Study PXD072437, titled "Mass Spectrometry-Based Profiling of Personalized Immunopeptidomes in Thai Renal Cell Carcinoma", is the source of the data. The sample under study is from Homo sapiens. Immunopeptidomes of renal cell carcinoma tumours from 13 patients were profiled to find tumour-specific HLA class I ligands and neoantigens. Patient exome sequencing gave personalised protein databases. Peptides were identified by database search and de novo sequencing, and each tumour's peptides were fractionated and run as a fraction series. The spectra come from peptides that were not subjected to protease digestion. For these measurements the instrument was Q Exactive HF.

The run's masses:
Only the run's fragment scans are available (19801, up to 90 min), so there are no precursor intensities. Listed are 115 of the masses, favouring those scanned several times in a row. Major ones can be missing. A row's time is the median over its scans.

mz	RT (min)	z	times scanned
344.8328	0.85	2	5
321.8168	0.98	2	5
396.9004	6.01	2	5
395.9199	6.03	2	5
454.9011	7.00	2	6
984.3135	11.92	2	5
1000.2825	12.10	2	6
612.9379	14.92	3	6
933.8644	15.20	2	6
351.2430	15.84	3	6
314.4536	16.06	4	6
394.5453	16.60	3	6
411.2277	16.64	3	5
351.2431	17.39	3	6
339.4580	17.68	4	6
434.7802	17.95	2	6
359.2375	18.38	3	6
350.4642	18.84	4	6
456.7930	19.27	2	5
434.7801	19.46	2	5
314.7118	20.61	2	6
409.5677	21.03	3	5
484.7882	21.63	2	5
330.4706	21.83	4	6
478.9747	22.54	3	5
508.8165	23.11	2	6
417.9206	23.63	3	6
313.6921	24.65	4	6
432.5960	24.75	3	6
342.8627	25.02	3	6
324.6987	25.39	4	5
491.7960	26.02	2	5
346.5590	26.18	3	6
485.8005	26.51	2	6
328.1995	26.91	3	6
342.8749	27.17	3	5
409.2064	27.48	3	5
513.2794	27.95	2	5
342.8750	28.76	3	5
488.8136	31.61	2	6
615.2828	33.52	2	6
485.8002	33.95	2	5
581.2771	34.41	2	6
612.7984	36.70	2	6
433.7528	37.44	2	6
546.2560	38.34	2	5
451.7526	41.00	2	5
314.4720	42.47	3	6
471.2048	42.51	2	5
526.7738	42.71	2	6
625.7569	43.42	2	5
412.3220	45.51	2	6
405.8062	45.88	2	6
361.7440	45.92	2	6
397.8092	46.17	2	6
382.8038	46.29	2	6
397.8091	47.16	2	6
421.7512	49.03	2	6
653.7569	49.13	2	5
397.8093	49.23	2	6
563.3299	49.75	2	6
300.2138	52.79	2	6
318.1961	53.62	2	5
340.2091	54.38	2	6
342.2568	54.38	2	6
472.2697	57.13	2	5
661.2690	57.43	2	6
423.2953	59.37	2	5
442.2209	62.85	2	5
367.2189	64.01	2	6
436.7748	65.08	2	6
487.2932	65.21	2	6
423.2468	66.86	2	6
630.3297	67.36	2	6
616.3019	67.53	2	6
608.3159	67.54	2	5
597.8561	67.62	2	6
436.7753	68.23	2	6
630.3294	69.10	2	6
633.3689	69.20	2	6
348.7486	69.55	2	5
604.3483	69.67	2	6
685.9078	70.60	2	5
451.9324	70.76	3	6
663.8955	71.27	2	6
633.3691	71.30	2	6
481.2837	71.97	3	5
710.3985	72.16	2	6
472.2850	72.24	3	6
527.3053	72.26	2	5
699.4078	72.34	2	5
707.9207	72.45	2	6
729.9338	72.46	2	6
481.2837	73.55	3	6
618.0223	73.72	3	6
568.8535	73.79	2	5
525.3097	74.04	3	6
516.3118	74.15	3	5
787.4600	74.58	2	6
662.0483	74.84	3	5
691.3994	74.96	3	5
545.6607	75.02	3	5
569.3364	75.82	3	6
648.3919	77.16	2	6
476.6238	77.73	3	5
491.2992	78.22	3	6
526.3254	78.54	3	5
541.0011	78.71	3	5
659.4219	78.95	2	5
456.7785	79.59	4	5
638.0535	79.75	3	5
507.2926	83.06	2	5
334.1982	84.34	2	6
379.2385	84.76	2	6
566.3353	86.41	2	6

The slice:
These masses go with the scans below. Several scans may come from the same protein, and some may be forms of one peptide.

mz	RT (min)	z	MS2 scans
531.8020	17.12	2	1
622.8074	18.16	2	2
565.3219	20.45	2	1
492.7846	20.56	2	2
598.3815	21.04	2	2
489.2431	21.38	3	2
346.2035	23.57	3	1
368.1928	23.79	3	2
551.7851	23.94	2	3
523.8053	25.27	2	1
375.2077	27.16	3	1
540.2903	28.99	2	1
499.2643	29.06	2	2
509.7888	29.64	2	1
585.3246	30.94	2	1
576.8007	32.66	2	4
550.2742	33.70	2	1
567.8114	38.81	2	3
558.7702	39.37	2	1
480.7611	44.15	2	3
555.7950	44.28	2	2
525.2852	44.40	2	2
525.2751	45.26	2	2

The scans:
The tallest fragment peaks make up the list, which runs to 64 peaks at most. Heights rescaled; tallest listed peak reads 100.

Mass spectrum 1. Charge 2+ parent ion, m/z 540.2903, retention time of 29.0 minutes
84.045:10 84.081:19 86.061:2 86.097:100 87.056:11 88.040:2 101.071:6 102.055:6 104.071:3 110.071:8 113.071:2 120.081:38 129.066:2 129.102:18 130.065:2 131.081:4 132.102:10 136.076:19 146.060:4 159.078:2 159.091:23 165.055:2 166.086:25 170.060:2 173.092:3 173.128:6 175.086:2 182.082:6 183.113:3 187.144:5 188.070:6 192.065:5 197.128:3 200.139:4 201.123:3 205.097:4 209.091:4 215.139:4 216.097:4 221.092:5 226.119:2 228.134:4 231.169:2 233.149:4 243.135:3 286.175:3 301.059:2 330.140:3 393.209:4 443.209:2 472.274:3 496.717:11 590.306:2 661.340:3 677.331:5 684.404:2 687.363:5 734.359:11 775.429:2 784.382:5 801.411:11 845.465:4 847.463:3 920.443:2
Call: KTLESQNLF, 99%
From: Protein VAC14 homolog (VAC14, Q08AM6)
Fragment ions: 84.05 = immonium E-H2O, 84.08 = immonium K-NH3, 86.10 = immonium L/I, 87.06 = immonium N, 101.07 = immonium Q, 102.06 = immonium E, 120.08 = immonium F, 166.09 = y1, 187.14 = int(TL-CO), 197.13 = int(TL-H2O), 215.14 = int(TL), 216.10 = int(SQ), 228.13 = b4-NH3²⁺, 243.14 = int(LE), 330.14 = int(SQN), 393.21 = y3, 472.27 = b4, 590.31 = y5-H2O, 687.36 = b6, 784.38 = b7-NH3, 801.41 = b7

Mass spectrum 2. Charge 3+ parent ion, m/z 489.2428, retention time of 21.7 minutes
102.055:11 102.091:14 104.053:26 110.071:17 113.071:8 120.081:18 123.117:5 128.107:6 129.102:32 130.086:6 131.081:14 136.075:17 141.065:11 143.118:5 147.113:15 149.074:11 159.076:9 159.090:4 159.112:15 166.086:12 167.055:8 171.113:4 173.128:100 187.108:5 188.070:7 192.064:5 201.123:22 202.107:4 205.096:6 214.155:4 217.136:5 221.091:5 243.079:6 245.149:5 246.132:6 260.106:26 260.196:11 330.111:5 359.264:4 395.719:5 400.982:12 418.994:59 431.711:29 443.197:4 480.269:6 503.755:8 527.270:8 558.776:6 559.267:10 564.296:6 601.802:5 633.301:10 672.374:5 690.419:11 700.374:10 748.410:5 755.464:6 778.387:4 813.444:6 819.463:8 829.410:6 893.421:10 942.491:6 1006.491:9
Call: SLMQIDDNVM(ox)RK, 90%
From: Monoacylglycerol lipase ABHD2 (ABHD2, P08910)
Fragment ions: 104.05 = immonium M, 129.10 = y1-H2O, 130.09 = y1-NH3, 147.11 = y1, 173.13 = a2, 201.12 = b2, 443.20 = b4-NH3, 503.76 = y8²⁺, 558.78 = y9-H2O²⁺, 559.27 = y9-NH3²⁺, 633.30 = y10²⁺, 778.39 = y6, 829.41 = y7-CH4SO, 893.42 = y7, 942.49 = y8-CH4SO, 1006.49 = y8

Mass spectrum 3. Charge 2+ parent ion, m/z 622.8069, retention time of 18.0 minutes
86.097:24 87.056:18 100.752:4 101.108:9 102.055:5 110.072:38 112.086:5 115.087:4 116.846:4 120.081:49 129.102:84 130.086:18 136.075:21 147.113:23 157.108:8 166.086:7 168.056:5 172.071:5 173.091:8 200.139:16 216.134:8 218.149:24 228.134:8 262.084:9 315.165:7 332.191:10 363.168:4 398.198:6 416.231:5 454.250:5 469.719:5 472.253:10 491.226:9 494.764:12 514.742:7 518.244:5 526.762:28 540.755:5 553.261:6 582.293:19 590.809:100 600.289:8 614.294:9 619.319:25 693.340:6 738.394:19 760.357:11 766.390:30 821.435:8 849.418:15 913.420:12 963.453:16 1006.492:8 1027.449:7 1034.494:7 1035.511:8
Call: RVSEFFM(ox)NAK, 99%
From: Inhibitor of growth protein 3 (ING3, Q9NXR8)
Fragment ions: 87.06 = immonium N, 101.11 = immonium K, 102.06 = immonium E, 112.09 = immonium R-NH3, 120.08 = immonium F, 129.10 = y1-H2O, 130.09 = y1-NH3, 147.11 = y1, 200.14 = y2-H2O, 218.15 = y2, 315.17 = y3-NH3, 332.19 = y3, 454.25 = b4-H2O, 472.25 = b4, 540.76 = b9-H2O²⁺, 590.81 = prec-CH4SO²⁺, 614.29 = prec-NH3²⁺, 619.32 = b5, 738.39 = a6, 766.39 = b6, 849.42 = b7-CH4SO, 913.42 = b7, 963.45 = b8-CH4SO, 1027.45 = b8, 1034.49 = b9-CH4SO, 1035.51 = b9-CH4SO M+1

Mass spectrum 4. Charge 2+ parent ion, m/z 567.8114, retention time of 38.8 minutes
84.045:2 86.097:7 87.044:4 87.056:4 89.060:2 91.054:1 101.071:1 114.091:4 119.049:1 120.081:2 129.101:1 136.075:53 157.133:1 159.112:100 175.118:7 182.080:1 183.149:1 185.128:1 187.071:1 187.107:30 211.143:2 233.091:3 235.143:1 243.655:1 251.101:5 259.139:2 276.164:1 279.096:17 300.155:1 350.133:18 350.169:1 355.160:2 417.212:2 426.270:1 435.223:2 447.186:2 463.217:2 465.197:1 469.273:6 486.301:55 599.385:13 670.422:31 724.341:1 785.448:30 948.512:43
Call: SVYDALPLTR, 99%
From: Serine-protein kinase ATM (ATM, Q13315)
Fragment ions: 86.10 = immonium L/I, 136.08 = immonium Y, 157.13 = int(AL-CO), 159.11 = a2, 175.12 = y1, 183.15 = int(LP-CO), 185.13 = int(AL), 187.07 = int(DA), 187.11 = b2, 211.14 = int(LP), 251.10 = int(YD-CO), 259.14 = y2-NH3, 276.16 = y2, 279.10 = int(YD), 300.16 = int(DAL), 350.13 = int(YDA), 350.17 = b3, 447.19 = b4-H2O, 463.22 = int(YDAL), 465.20 = b4, 469.27 = y4-NH3, 486.30 = y4, 599.39 = y5, 670.42 = y6, 785.45 = y7, 948.51 = y8

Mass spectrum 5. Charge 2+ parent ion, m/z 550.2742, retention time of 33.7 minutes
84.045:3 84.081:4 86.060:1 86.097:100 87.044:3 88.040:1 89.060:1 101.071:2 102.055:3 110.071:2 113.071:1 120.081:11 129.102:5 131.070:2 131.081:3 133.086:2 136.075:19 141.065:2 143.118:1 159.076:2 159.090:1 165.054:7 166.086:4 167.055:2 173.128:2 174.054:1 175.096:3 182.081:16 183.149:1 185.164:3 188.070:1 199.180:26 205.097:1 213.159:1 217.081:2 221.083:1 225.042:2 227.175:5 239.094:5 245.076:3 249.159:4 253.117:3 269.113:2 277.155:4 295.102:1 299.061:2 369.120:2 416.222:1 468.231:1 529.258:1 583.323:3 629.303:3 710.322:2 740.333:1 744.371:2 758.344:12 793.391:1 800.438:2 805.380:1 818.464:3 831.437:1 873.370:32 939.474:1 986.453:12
Call: ILDERFGSY, 99%
From: Fibrinogen gamma chain (FGG, P02679)
Fragment ions: 84.05 = immonium E-H2O, 86.10 = immonium L/I, 88.04 = immonium D, 102.06 = immonium E, 120.08 = immonium F, 136.08 = immonium Y, 182.08 = y1, 199.18 = a2, 205.10 = int(FG), 217.08 = int(DE-CO), 227.18 = b2, 245.08 = int(DE), 269.11 = y2, 416.22 = b7²⁺, 629.30 = y5, 740.33 = y6-H2O, 758.34 = y6, 831.44 = b7, 873.37 = y7, 986.45 = y8

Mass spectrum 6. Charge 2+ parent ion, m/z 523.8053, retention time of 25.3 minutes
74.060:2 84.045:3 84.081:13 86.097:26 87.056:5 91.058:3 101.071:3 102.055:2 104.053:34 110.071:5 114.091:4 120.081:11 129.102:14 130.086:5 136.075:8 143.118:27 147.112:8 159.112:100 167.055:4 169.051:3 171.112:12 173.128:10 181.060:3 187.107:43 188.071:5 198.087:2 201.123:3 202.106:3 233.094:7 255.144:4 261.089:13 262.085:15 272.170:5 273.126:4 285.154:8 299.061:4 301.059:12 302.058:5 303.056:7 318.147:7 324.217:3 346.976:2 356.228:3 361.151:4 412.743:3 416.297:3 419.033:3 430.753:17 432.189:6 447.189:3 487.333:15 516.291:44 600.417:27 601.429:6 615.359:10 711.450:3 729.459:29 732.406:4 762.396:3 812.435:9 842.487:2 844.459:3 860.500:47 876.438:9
Call: SVMELARLK, 99%
From: Protein CNPPD1 (CNPPD1, Q9BV87)
Fragment ions: 84.05 = immonium E-H2O, 84.08 = immonium K-NH3, 86.10 = immonium L/I, 102.06 = immonium E, 104.05 = immonium M, 129.10 = y1-H2O, 130.09 = y1-NH3, 147.11 = y1, 159.11 = a2, 187.11 = b2, 233.09 = int(ME-CO), 261.09 = int(ME), 318.15 = b3, 356.23 = y6-H2O²⁺, 416.30 = y3, 430.75 = y7²⁺, 447.19 = b4, 487.33 = y4, 600.42 = y5, 601.43 = y5 M+1, 711.45 = y6-H2O, 729.46 = y6, 842.49 = y7-H2O, 860.50 = y7

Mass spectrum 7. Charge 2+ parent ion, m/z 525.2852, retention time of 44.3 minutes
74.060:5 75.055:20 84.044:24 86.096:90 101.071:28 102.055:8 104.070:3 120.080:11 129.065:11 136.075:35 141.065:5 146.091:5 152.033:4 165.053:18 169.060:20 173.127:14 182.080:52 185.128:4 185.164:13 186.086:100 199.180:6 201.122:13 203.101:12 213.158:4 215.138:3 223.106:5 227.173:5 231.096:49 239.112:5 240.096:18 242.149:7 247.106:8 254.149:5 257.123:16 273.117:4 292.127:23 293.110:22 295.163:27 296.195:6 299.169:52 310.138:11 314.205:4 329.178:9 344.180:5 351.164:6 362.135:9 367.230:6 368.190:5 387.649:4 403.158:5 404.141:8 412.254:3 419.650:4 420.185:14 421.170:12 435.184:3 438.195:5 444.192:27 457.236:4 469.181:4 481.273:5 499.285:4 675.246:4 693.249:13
Call: GQLISIQQY, 99%
From: Fibronectin (FN1, P02751)
Fragment ions: 84.04 = immonium Q-NH3, 86.10 = immonium L/I, 101.07 = immonium Q, 136.08 = immonium Y, 169.06 = b2-NH3, 173.13 = int(IS-CO), 182.08 = y1, 186.09 = b2, 199.18 = int(LI-CO), 201.12 = int(IS), 227.17 = int(LI), 242.15 = int(QL), 257.12 = int(QQ), 292.13 = y2-H2O, 293.11 = y2-NH3, 296.20 = int(LIS-H2O), 299.17 = b3, 310.14 = y2, 314.21 = int(LIS), 329.18 = int(SIQ), 412.25 = b4, 420.19 = y3-H2O, 421.17 = y3-NH3, 438.20 = y3, 457.24 = int(SIQQ), 481.27 = b5-H2O, 499.29 = b5

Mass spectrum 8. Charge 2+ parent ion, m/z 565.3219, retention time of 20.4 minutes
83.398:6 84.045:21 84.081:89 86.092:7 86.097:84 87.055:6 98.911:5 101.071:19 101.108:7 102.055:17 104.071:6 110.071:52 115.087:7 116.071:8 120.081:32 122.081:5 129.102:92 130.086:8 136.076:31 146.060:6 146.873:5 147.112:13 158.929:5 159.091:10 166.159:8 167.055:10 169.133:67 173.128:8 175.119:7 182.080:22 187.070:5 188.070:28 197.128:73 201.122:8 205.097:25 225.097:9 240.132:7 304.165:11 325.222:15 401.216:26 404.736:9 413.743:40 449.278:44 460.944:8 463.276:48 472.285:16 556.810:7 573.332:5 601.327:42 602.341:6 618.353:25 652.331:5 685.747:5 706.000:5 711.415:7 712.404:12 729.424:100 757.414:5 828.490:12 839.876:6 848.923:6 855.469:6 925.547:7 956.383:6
Call: RTTIEKPVW, 99%
From: Ceruloplasmin (CP, P00450)
Fragment ions: 84.05 = immonium E-H2O, 84.08 = immonium K-NH3, 86.10 = immonium L/I, 101.11 = immonium K, 102.06 = immonium E, 159.09 = immonium W, 205.10 = y1, 304.17 = y2, 325.22 = int(KPV), 401.22 = y3, 404.74 = b7-H2O²⁺, 413.74 = b7²⁺, 463.28 = b8²⁺, 472.29 = b4, 556.81 = prec-NH3²⁺, 573.33 = a5, 601.33 = b5, 602.34 = b5 M+1, 711.42 = b6-H2O, 712.40 = b6-NH3, 729.42 = b6, 855.47 = y7-NH3, 925.55 = b8

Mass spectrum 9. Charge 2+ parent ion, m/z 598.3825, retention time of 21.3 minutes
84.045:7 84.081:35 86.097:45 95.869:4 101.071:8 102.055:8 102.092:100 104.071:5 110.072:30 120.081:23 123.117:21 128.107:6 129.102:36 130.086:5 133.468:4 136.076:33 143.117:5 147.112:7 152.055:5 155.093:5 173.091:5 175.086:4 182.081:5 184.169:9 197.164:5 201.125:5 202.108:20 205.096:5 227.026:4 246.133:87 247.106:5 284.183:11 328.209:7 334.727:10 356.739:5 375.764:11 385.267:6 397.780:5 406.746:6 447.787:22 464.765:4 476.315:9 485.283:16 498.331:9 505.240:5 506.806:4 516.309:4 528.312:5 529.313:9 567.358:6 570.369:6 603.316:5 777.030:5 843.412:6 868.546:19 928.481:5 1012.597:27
Call: no confident match

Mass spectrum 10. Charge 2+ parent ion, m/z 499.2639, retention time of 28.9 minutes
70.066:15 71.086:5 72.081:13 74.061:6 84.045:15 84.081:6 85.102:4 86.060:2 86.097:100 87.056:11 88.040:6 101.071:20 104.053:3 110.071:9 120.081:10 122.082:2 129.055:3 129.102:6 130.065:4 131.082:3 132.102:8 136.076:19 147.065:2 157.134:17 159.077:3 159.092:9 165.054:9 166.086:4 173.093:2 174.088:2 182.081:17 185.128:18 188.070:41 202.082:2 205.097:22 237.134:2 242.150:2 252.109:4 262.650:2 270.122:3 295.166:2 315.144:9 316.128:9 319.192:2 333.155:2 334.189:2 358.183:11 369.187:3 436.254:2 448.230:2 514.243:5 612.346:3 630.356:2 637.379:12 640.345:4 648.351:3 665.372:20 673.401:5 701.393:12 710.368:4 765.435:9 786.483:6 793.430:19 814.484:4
Call: NSRPPLQW, 99%
From: ADP-ribosylhydrolase ARH1 (ADPRH, P54922)
Fragment ions: 70.07 = immonium P, 84.05 = immonium Q-NH3, 86.10 = immonium L/I, 87.06 = a1, 101.07 = immonium Q, 159.09 = immonium W, 174.09 = a2, 202.08 = b2, 205.10 = y1, 315.14 = y2-H2O, 316.13 = y2-NH3, 333.16 = y2, 358.18 = b3, 436.25 = int(PPLQ), 637.38 = a6, 640.35 = y5, 648.35 = b6-NH3, 665.37 = b6, 765.44 = a7, 793.43 = b7

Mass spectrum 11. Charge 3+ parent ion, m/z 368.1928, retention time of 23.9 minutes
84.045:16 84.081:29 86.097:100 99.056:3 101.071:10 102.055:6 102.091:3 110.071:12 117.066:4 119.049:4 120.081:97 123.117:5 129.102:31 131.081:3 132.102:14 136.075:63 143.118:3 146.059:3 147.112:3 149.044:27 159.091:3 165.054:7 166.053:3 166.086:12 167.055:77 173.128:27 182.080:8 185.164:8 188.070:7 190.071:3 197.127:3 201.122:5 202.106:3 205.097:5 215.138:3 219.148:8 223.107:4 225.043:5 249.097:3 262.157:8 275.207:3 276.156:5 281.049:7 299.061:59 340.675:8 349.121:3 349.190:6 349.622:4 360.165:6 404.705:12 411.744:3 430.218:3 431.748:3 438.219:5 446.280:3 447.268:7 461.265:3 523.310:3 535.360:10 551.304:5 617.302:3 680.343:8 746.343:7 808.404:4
Call: SRHGLEQYL, 99%
From: Guided entry of tail-anchored proteins factor CAMLG (CAMLG, P49069)
Fragment ions: 84.05 = immonium E-H2O, 86.10 = immonium L/I, 101.07 = immonium Q, 102.06 = immonium E, 110.07 = immonium H, 132.10 = y1, 136.08 = immonium Y, 276.16 = b5²⁺, 340.68 = b6²⁺, 404.71 = b7²⁺, 430.22 = y7²⁺, 438.22 = b4, 523.31 = a5, 551.30 = b5, 680.34 = b6, 808.40 = b7

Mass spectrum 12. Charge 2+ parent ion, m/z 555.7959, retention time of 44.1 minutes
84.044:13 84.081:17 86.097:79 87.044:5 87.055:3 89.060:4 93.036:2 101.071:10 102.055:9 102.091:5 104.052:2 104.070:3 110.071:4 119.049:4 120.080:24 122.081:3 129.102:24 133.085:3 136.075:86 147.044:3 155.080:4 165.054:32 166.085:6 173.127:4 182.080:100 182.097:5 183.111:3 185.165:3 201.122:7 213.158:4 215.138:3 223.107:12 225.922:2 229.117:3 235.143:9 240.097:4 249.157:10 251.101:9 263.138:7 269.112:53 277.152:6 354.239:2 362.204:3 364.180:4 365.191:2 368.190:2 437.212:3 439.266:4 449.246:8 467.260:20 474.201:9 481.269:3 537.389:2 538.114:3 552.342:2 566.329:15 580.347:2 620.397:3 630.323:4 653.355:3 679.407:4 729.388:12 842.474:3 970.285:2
Call: (pyro)-QQKVVYLSY, 99%
From: Macrosialin (CD68, P34810)
Fragment ions: 84.04 = a1, 84.08 = immonium K-NH3, 86.10 = immonium L/I, 101.07 = immonium Q, 136.08 = immonium Y, 173.13 = int(LS-CO), 182.08 = y1, 183.11 = int(LS-H2O), 201.12 = int(LS), 235.14 = int(VY-CO), 240.10 = b2, 249.16 = int(YL-CO), 251.10 = y2-H2O, 263.14 = int(VY), 269.11 = y2, 277.15 = int(YL), 362.20 = int(VVY), 364.18 = y3-H2O, 368.19 = b3, 439.27 = a4, 449.25 = b4-H2O, 467.26 = b4, 566.33 = b5, 729.39 = b6, 842.47 = b7

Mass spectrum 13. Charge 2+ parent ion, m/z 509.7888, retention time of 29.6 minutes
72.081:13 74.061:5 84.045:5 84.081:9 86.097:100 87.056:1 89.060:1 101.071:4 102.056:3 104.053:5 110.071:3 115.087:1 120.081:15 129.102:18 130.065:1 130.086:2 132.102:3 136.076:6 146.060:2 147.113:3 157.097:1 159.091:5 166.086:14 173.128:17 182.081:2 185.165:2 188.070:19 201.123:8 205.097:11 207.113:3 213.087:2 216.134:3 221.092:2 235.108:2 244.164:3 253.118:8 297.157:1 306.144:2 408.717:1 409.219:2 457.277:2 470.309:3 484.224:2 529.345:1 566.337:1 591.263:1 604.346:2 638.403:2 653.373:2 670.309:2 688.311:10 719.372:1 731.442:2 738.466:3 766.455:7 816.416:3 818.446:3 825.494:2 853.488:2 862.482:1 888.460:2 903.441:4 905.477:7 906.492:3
Call: ISLRPAQSF, 99%
From: Eukaryotic translation initiation factor 4 gamma 2 (EIF4G2, P78344)
Fragment ions: 84.05 = immonium Q-NH3, 86.10 = immonium L/I, 101.07 = immonium Q, 120.08 = immonium F, 166.09 = y1, 173.13 = a2, 201.12 = b2, 235.11 = y2-H2O, 253.12 = y2, 297.16 = int(PAQ), 470.31 = b4, 638.40 = b6, 738.47 = a7, 766.46 = b7, 818.45 = y7, 825.49 = a8, 853.49 = b8, 888.46 = y8-NH3, 905.48 = y8, 906.49 = y8 M+1

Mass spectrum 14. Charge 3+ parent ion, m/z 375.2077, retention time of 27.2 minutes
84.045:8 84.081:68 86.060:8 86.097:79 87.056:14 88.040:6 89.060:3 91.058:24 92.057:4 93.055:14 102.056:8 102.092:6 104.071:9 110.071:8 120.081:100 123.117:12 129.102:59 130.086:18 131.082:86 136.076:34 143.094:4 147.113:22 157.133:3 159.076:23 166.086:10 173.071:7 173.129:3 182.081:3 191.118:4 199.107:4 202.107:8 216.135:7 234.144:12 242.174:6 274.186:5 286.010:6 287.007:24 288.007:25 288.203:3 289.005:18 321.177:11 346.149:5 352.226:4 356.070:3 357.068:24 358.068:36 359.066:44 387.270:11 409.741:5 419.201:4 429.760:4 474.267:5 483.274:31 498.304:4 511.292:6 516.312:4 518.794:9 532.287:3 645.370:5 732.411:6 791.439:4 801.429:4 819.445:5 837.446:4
Call: SAFDRILSSK, 99%
From: ATP-dependent 6-phosphofructokinase, liver type (PFKL, P17858)
Fragment ions: 84.08 = immonium K-NH3, 86.10 = immonium L/I, 88.04 = immonium D, 120.08 = immonium F, 129.10 = y1-H2O, 130.09 = y1-NH3, 131.08 = a2, 147.11 = y1, 159.08 = b2, 216.14 = y2-H2O, 234.14 = y2, 321.18 = y3, 352.23 = y6²⁺, 409.74 = y7²⁺, 419.20 = int(FDR), 474.27 = y8-H2O²⁺, 483.27 = y8²⁺, 498.30 = int(DRIL), 518.79 = y9²⁺, 532.29 = int(FDRI)

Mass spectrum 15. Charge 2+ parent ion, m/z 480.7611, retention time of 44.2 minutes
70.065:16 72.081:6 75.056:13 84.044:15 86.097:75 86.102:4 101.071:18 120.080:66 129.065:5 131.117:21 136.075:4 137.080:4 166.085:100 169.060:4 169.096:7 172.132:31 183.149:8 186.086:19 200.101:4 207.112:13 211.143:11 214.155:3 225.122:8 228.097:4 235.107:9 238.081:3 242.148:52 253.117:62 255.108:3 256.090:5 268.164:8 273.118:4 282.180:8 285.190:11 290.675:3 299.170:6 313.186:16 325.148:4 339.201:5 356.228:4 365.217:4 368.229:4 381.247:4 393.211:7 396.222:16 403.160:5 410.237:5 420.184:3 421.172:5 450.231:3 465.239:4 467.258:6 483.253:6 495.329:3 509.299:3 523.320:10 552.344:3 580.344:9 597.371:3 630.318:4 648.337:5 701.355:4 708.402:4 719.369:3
Call: LQAPLGQSF, 99%
From: Macrosialin (CD68, P34810)
Fragment ions: 70.07 = immonium P, 84.04 = immonium Q-NH3, 86.10 = immonium L/I, 101.07 = immonium Q, 120.08 = immonium F, 166.09 = y1, 169.10 = int(AP), 183.15 = int(PL-CO), 186.09 = int(GQ), 200.10 = int(QA), 211.14 = int(PL), 214.16 = a2, 225.12 = b2-NH3, 235.11 = y2-H2O, 242.15 = b2, 253.12 = y2, 255.11 = int(GQS-H2O), 268.16 = int(PLG), 273.12 = int(GQS), 282.18 = int(APL), 285.19 = a3, 299.17 = int(LGQ), 313.19 = b3, 339.20 = int(APLG), 393.21 = b4-NH3, 396.22 = int(PLGQ), 410.24 = b4, 420.18 = y4-H2O, 421.17 = y4-NH3, 483.25 = int(PLGQS), 495.33 = a5, 523.32 = b5, 552.34 = a6, 580.34 = b6, 630.32 = y6-H2O, 648.34 = y6, 701.36 = y7-H2O, 708.40 = b7, 719.37 = y7

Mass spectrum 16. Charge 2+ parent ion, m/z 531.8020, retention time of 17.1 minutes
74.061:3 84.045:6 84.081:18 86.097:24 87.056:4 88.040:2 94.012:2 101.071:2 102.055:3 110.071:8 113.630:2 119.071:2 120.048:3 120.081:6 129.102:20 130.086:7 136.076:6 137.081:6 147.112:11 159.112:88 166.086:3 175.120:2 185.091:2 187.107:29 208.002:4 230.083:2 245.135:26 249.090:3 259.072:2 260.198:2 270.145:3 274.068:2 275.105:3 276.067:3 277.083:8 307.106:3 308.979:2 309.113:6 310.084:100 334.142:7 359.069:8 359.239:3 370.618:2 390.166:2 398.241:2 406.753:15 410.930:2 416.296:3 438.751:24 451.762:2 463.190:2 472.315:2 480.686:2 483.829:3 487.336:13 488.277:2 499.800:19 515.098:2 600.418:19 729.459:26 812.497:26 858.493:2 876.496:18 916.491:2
Compared with scan 6, this peptide measures about 15.99 Da heavier. Recurring here: that scan's b2, y1, y3, y4, y5 and y6. Moved by the same mass, divided by the ion's charge: that scan's b3 to 334.14, b4 to 463.19, y7 to 876.50, y7²⁺ to 438.75.
Call: SVM(ox)ELARLK, 99%
From: Protein CNPPD1 (CNPPD1, Q9BV87)
Fragment ions: 84.05 = immonium E-H2O, 84.08 = immonium K-NH3, 86.10 = immonium L/I, 102.06 = immonium E, 129.10 = y1-H2O, 130.09 = y1-NH3, 147.11 = y1, 159.11 = a2, 187.11 = b2, 249.09 = int(M(ox)E-CO), 259.07 = int(M(ox)E-H2O), 260.20 = y2, 270.15 = b3-CH4SO, 277.08 = int(M(ox)E), 334.14 = b3, 390.17 = int(M(ox)EL), 406.75 = y7-CH4SO²⁺, 416.30 = y3, 438.75 = y7²⁺, 463.19 = b4, 487.34 = y4, 488.28 = y8²⁺, 499.80 = prec-CH4SO²⁺, 600.42 = y5, 729.46 = y6, 812.50 = y7-CH4SO, 858.49 = y7-H2O, 876.50 = y7, 916.49 = b8

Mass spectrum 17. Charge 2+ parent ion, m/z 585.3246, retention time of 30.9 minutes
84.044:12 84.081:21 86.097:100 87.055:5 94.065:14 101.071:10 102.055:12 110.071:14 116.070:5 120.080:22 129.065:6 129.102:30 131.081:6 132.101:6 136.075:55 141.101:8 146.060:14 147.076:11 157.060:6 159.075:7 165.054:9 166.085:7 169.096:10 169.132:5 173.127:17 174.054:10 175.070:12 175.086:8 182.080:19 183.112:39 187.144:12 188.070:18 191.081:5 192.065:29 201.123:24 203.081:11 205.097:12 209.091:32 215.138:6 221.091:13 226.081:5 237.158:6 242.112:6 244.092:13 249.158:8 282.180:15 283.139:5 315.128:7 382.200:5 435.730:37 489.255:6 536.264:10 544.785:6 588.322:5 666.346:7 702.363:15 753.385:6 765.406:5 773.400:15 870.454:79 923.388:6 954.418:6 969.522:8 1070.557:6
Call: VTVPANVQRW, 99%
From: Aminoacyl tRNA synthase complex-interacting multifunctional protein 2 (AIMP2, Q13155)
Fragment ions: 84.04 = immonium Q-NH3, 87.06 = immonium N, 101.07 = immonium Q, 173.13 = a2, 183.11 = b2-H2O, 201.12 = b2, 205.10 = y1, 282.18 = b3-H2O, 283.14 = int(PAN), 382.20 = int(VPAN), 435.73 = y7²⁺, 489.26 = y3, 588.32 = y4, 702.36 = y5, 773.40 = y6, 870.45 = y7, 969.52 = y8

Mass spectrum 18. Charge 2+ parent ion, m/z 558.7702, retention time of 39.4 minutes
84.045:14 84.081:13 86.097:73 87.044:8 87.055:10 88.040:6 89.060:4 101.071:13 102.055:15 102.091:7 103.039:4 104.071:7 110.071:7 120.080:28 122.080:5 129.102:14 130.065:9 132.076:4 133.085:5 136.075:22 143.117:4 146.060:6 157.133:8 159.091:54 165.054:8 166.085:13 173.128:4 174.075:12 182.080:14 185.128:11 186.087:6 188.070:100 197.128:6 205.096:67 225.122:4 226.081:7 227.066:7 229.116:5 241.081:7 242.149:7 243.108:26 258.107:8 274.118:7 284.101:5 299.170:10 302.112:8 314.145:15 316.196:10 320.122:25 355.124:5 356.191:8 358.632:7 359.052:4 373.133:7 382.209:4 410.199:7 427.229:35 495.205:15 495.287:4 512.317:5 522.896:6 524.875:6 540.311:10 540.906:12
Call: IANQIQEDW, 99%
From: Serine-protein kinase ATM (ATM, Q13315)
Fragment ions: 84.05 = immonium E-H2O, 86.10 = immonium L/I, 87.06 = immonium N, 88.04 = immonium D, 101.07 = immonium Q, 102.06 = immonium E, 157.13 = a2, 159.09 = immonium W, 185.13 = b2, 205.10 = y1, 299.17 = b3, 302.11 = y2-H2O, 314.15 = int(ANQ), 320.12 = y2, 355.12 = int(QED-H2O), 356.19 = int(NQI), 373.13 = int(QED), 410.20 = b4-NH3, 427.23 = b4, 512.32 = a5, 540.31 = b5

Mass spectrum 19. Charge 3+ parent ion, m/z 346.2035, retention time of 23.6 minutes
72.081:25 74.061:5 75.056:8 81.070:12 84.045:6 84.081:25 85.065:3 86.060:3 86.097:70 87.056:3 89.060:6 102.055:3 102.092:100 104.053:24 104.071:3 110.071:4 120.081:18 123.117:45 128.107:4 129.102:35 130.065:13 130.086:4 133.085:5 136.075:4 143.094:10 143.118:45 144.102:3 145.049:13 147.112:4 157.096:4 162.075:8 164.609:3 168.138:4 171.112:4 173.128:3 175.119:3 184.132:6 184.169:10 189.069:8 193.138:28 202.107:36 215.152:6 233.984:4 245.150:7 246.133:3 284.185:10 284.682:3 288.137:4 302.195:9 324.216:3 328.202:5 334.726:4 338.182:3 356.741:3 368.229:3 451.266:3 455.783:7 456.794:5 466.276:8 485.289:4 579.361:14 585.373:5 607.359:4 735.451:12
Call: GIMGVIYRK, 99%
From: ATP-binding cassette sub-family C member 3 (ABCC3, O15438)
Fragment ions: 72.08 = immonium V, 74.06 = y1²⁺, 84.08 = immonium K-NH3, 86.10 = immonium L/I, 104.05 = immonium M, 129.10 = y1-H2O, 130.09 = y1-NH3, 136.08 = immonium Y, 143.12 = a2, 147.11 = y1, 171.11 = b2, 288.14 = int(MGV), 368.23 = y6²⁺, 466.28 = y3, 579.36 = y4, 735.45 = y6

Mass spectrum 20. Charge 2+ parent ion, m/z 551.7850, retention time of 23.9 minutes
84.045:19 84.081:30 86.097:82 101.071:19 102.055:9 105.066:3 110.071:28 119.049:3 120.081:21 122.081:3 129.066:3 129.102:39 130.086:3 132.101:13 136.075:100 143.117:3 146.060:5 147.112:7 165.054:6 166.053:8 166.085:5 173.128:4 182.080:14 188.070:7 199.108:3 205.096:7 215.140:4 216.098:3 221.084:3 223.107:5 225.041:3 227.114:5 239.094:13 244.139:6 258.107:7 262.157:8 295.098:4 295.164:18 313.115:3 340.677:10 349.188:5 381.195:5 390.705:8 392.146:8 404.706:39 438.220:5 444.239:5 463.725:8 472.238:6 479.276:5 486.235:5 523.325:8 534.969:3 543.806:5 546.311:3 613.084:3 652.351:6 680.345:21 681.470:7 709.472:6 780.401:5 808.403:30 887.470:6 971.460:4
The same neutral mass as scan 11, in a different charge state and at about the same time. The peaks in common include scan 11's b4, b6, b6²⁺, b7, b7²⁺ and y1.
Call: SRHGLEQYL, 99%
From: Guided entry of tail-anchored proteins factor CAMLG (CAMLG, P49069)
Fragment ions: 84.05 = immonium E-H2O, 86.10 = immonium L/I, 101.07 = immonium Q, 102.06 = immonium E, 110.07 = immonium H, 132.10 = y1, 136.08 = immonium Y, 227.11 = b2-NH3, 244.14 = b2, 258.11 = int(EQ), 295.16 = y2, 340.68 = b6²⁺, 381.20 = b3, 404.71 = b7²⁺, 438.22 = b4, 486.24 = b8²⁺, 652.35 = a6, 680.35 = b6, 780.40 = a7, 808.40 = b7, 971.46 = b8

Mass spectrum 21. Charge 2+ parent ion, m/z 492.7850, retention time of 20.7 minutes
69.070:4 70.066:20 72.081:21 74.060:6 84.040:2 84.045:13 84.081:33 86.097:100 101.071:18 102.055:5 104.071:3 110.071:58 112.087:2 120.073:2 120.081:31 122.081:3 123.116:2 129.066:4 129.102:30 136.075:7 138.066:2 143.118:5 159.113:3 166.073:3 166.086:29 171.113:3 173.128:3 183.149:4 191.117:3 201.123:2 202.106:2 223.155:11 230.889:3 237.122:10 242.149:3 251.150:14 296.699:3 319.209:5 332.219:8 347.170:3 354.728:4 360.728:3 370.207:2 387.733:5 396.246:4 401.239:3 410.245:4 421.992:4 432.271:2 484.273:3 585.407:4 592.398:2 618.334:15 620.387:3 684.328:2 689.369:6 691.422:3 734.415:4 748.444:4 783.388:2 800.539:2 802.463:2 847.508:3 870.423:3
Call: HLKAGLQAF, 99%
From: Ceruloplasmin (CP, P00450)
Fragment ions: 84.05 = immonium Q-NH3, 84.08 = immonium K-NH3, 86.10 = immonium L/I, 101.07 = immonium Q, 110.07 = immonium H, 120.08 = immonium F, 129.07 = int(AG), 143.12 = int(GL-CO), 166.09 = y1, 171.11 = int(GL), 223.16 = a2, 237.12 = y2, 242.15 = int(LQ), 251.15 = b2, 347.17 = y3-H2O, 370.21 = int(AGLQ), 401.24 = b8-H2O²⁺, 410.25 = b8²⁺, 432.27 = b4-H2O, 484.27 = prec-NH3²⁺, 592.40 = a6, 620.39 = b6, 734.42 = y7, 748.44 = b7, 802.46 = b8-NH3, 847.51 = y8

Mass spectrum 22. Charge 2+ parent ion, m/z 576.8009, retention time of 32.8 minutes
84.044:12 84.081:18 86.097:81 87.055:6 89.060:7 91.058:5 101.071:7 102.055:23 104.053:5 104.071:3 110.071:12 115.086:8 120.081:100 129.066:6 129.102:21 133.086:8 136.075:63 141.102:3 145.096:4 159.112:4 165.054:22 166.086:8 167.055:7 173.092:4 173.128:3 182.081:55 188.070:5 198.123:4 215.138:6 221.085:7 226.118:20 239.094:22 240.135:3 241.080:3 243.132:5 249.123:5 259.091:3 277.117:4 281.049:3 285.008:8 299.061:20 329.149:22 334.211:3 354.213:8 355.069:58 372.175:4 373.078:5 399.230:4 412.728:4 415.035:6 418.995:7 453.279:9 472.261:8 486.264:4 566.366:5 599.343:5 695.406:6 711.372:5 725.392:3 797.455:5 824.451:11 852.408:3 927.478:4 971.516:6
Call: PQKVIEEFY, 99%
From: Solute carrier family 2, facilitated glucose transporter member 1 (SLC2A1, P11166)
Fragment ions: 84.04 = immonium E-H2O, 84.08 = immonium K-NH3, 86.10 = immonium L/I, 101.07 = immonium Q, 102.06 = immonium E, 120.08 = immonium F, 136.08 = immonium Y, 182.08 = y1, 198.12 = a2, 215.14 = int(IE-CO), 226.12 = b2, 241.08 = int(EE-H2O), 243.13 = int(IE), 249.12 = int(EF-CO), 259.09 = int(EE), 277.12 = int(EF), 329.15 = y2, 354.21 = b3, 372.18 = int(IEE), 412.73 = b7²⁺, 453.28 = b4, 486.26 = b8²⁺, 566.37 = b5, 695.41 = b6, 824.45 = b7, 927.48 = y7, 971.52 = b8

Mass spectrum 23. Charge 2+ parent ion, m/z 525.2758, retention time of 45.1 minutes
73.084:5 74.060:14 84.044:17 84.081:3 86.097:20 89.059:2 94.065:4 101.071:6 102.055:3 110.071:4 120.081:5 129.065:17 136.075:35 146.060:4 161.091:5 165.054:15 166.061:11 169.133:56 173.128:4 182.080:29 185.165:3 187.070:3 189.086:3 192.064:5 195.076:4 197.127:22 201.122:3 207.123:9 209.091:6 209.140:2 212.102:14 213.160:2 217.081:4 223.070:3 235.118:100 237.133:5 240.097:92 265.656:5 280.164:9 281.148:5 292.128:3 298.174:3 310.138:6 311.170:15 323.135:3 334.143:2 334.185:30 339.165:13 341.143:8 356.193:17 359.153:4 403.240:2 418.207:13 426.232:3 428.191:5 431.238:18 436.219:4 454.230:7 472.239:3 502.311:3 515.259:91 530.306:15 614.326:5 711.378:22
Call: (pyro)-QQVPVPHVY, 99%
From: MHC class II regulatory factor RFX1 (RFX1, P22670)
Fragment ions: 84.04 = a1, 101.07 = immonium Q, 110.07 = immonium H, 136.08 = immonium Y, 169.13 = int(VP-CO), 182.08 = y1, 197.13 = int(VP), 207.12 = int(PH-CO), 209.14 = int(HV-CO), 212.10 = a2, 223.07 = b2-NH3, 235.12 = int(PH), 237.13 = int(HV), 240.10 = b2, 281.15 = y2, 311.17 = a3, 334.19 = int(VPH), 339.17 = b3, 356.19 = y6²⁺, 418.21 = y3, 431.24 = int(PVPH), 436.22 = b4, 515.26 = y4, 530.31 = int(PVPHV), 614.33 = y5, 711.38 = y6

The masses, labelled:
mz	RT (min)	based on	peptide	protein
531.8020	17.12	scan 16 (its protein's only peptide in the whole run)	SVM(ox)ELARLK	CNPPD1 (rests on one peptide)
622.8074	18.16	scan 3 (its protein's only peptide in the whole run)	RVSEFFM(ox)NAK	ING3 (rests on one peptide)
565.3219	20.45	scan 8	RTTIEKPVW	CP
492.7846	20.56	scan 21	HLKAGLQAF	CP
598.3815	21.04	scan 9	unknown	-
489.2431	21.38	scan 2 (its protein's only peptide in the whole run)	SLMQIDDNVM(ox)RK	ABHD2 (rests on one peptide)
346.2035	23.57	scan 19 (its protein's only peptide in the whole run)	GIMGVIYRK	ABCC3 (rests on one peptide)
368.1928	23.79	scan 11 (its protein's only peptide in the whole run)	SRHGLEQYL	CAMLG (rests on one peptide)
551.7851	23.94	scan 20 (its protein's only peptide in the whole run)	SRHGLEQYL	CAMLG (rests on one peptide)
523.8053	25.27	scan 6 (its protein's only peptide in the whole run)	SVMELARLK	CNPPD1 (rests on one peptide)
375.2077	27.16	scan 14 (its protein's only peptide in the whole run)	SAFDRILSSK	PFKL (rests on one peptide)
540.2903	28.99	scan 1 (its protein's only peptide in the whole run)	KTLESQNLF	VAC14 (rests on one peptide)
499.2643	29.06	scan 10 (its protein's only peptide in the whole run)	NSRPPLQW	ADPRH (rests on one peptide)
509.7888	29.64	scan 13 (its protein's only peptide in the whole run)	ISLRPAQSF	EIF4G2 (rests on one peptide)
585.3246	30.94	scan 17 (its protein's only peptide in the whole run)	VTVPANVQRW	AIMP2 (rests on one peptide)
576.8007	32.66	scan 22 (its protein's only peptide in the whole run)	PQKVIEEFY	SLC2A1 (rests on one peptide)
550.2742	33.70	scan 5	ILDERFGSY	FGG
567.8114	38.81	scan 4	SVYDALPLTR	ATM
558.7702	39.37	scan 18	IANQIQEDW	ATM
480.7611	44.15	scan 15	LQAPLGQSF	CD68
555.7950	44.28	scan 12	(pyro)-QQKVVYLSY	CD68
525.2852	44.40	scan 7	GQLISIQQY	FN1
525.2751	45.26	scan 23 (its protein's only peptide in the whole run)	(pyro)-QQVPVPHVY	RFX1 (rests on one peptide)

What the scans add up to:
- Scans 4 and 18: 2 peptides of Serine-protein kinase ATM (ATM, Q13315). These scans cover residues 1271-1279 and 1601-1610 of its 3056 residues.
- Scans 8 and 21: 2 peptides of Ceruloplasmin (CP, P00450). These scans cover residues 81-89 and 343-351 of its 1065 residues.
- Scans 12 and 15: 2 peptides of Macrosialin (CD68, P34810). These scans cover residues 232-240 and 267-275 of its 354 residues.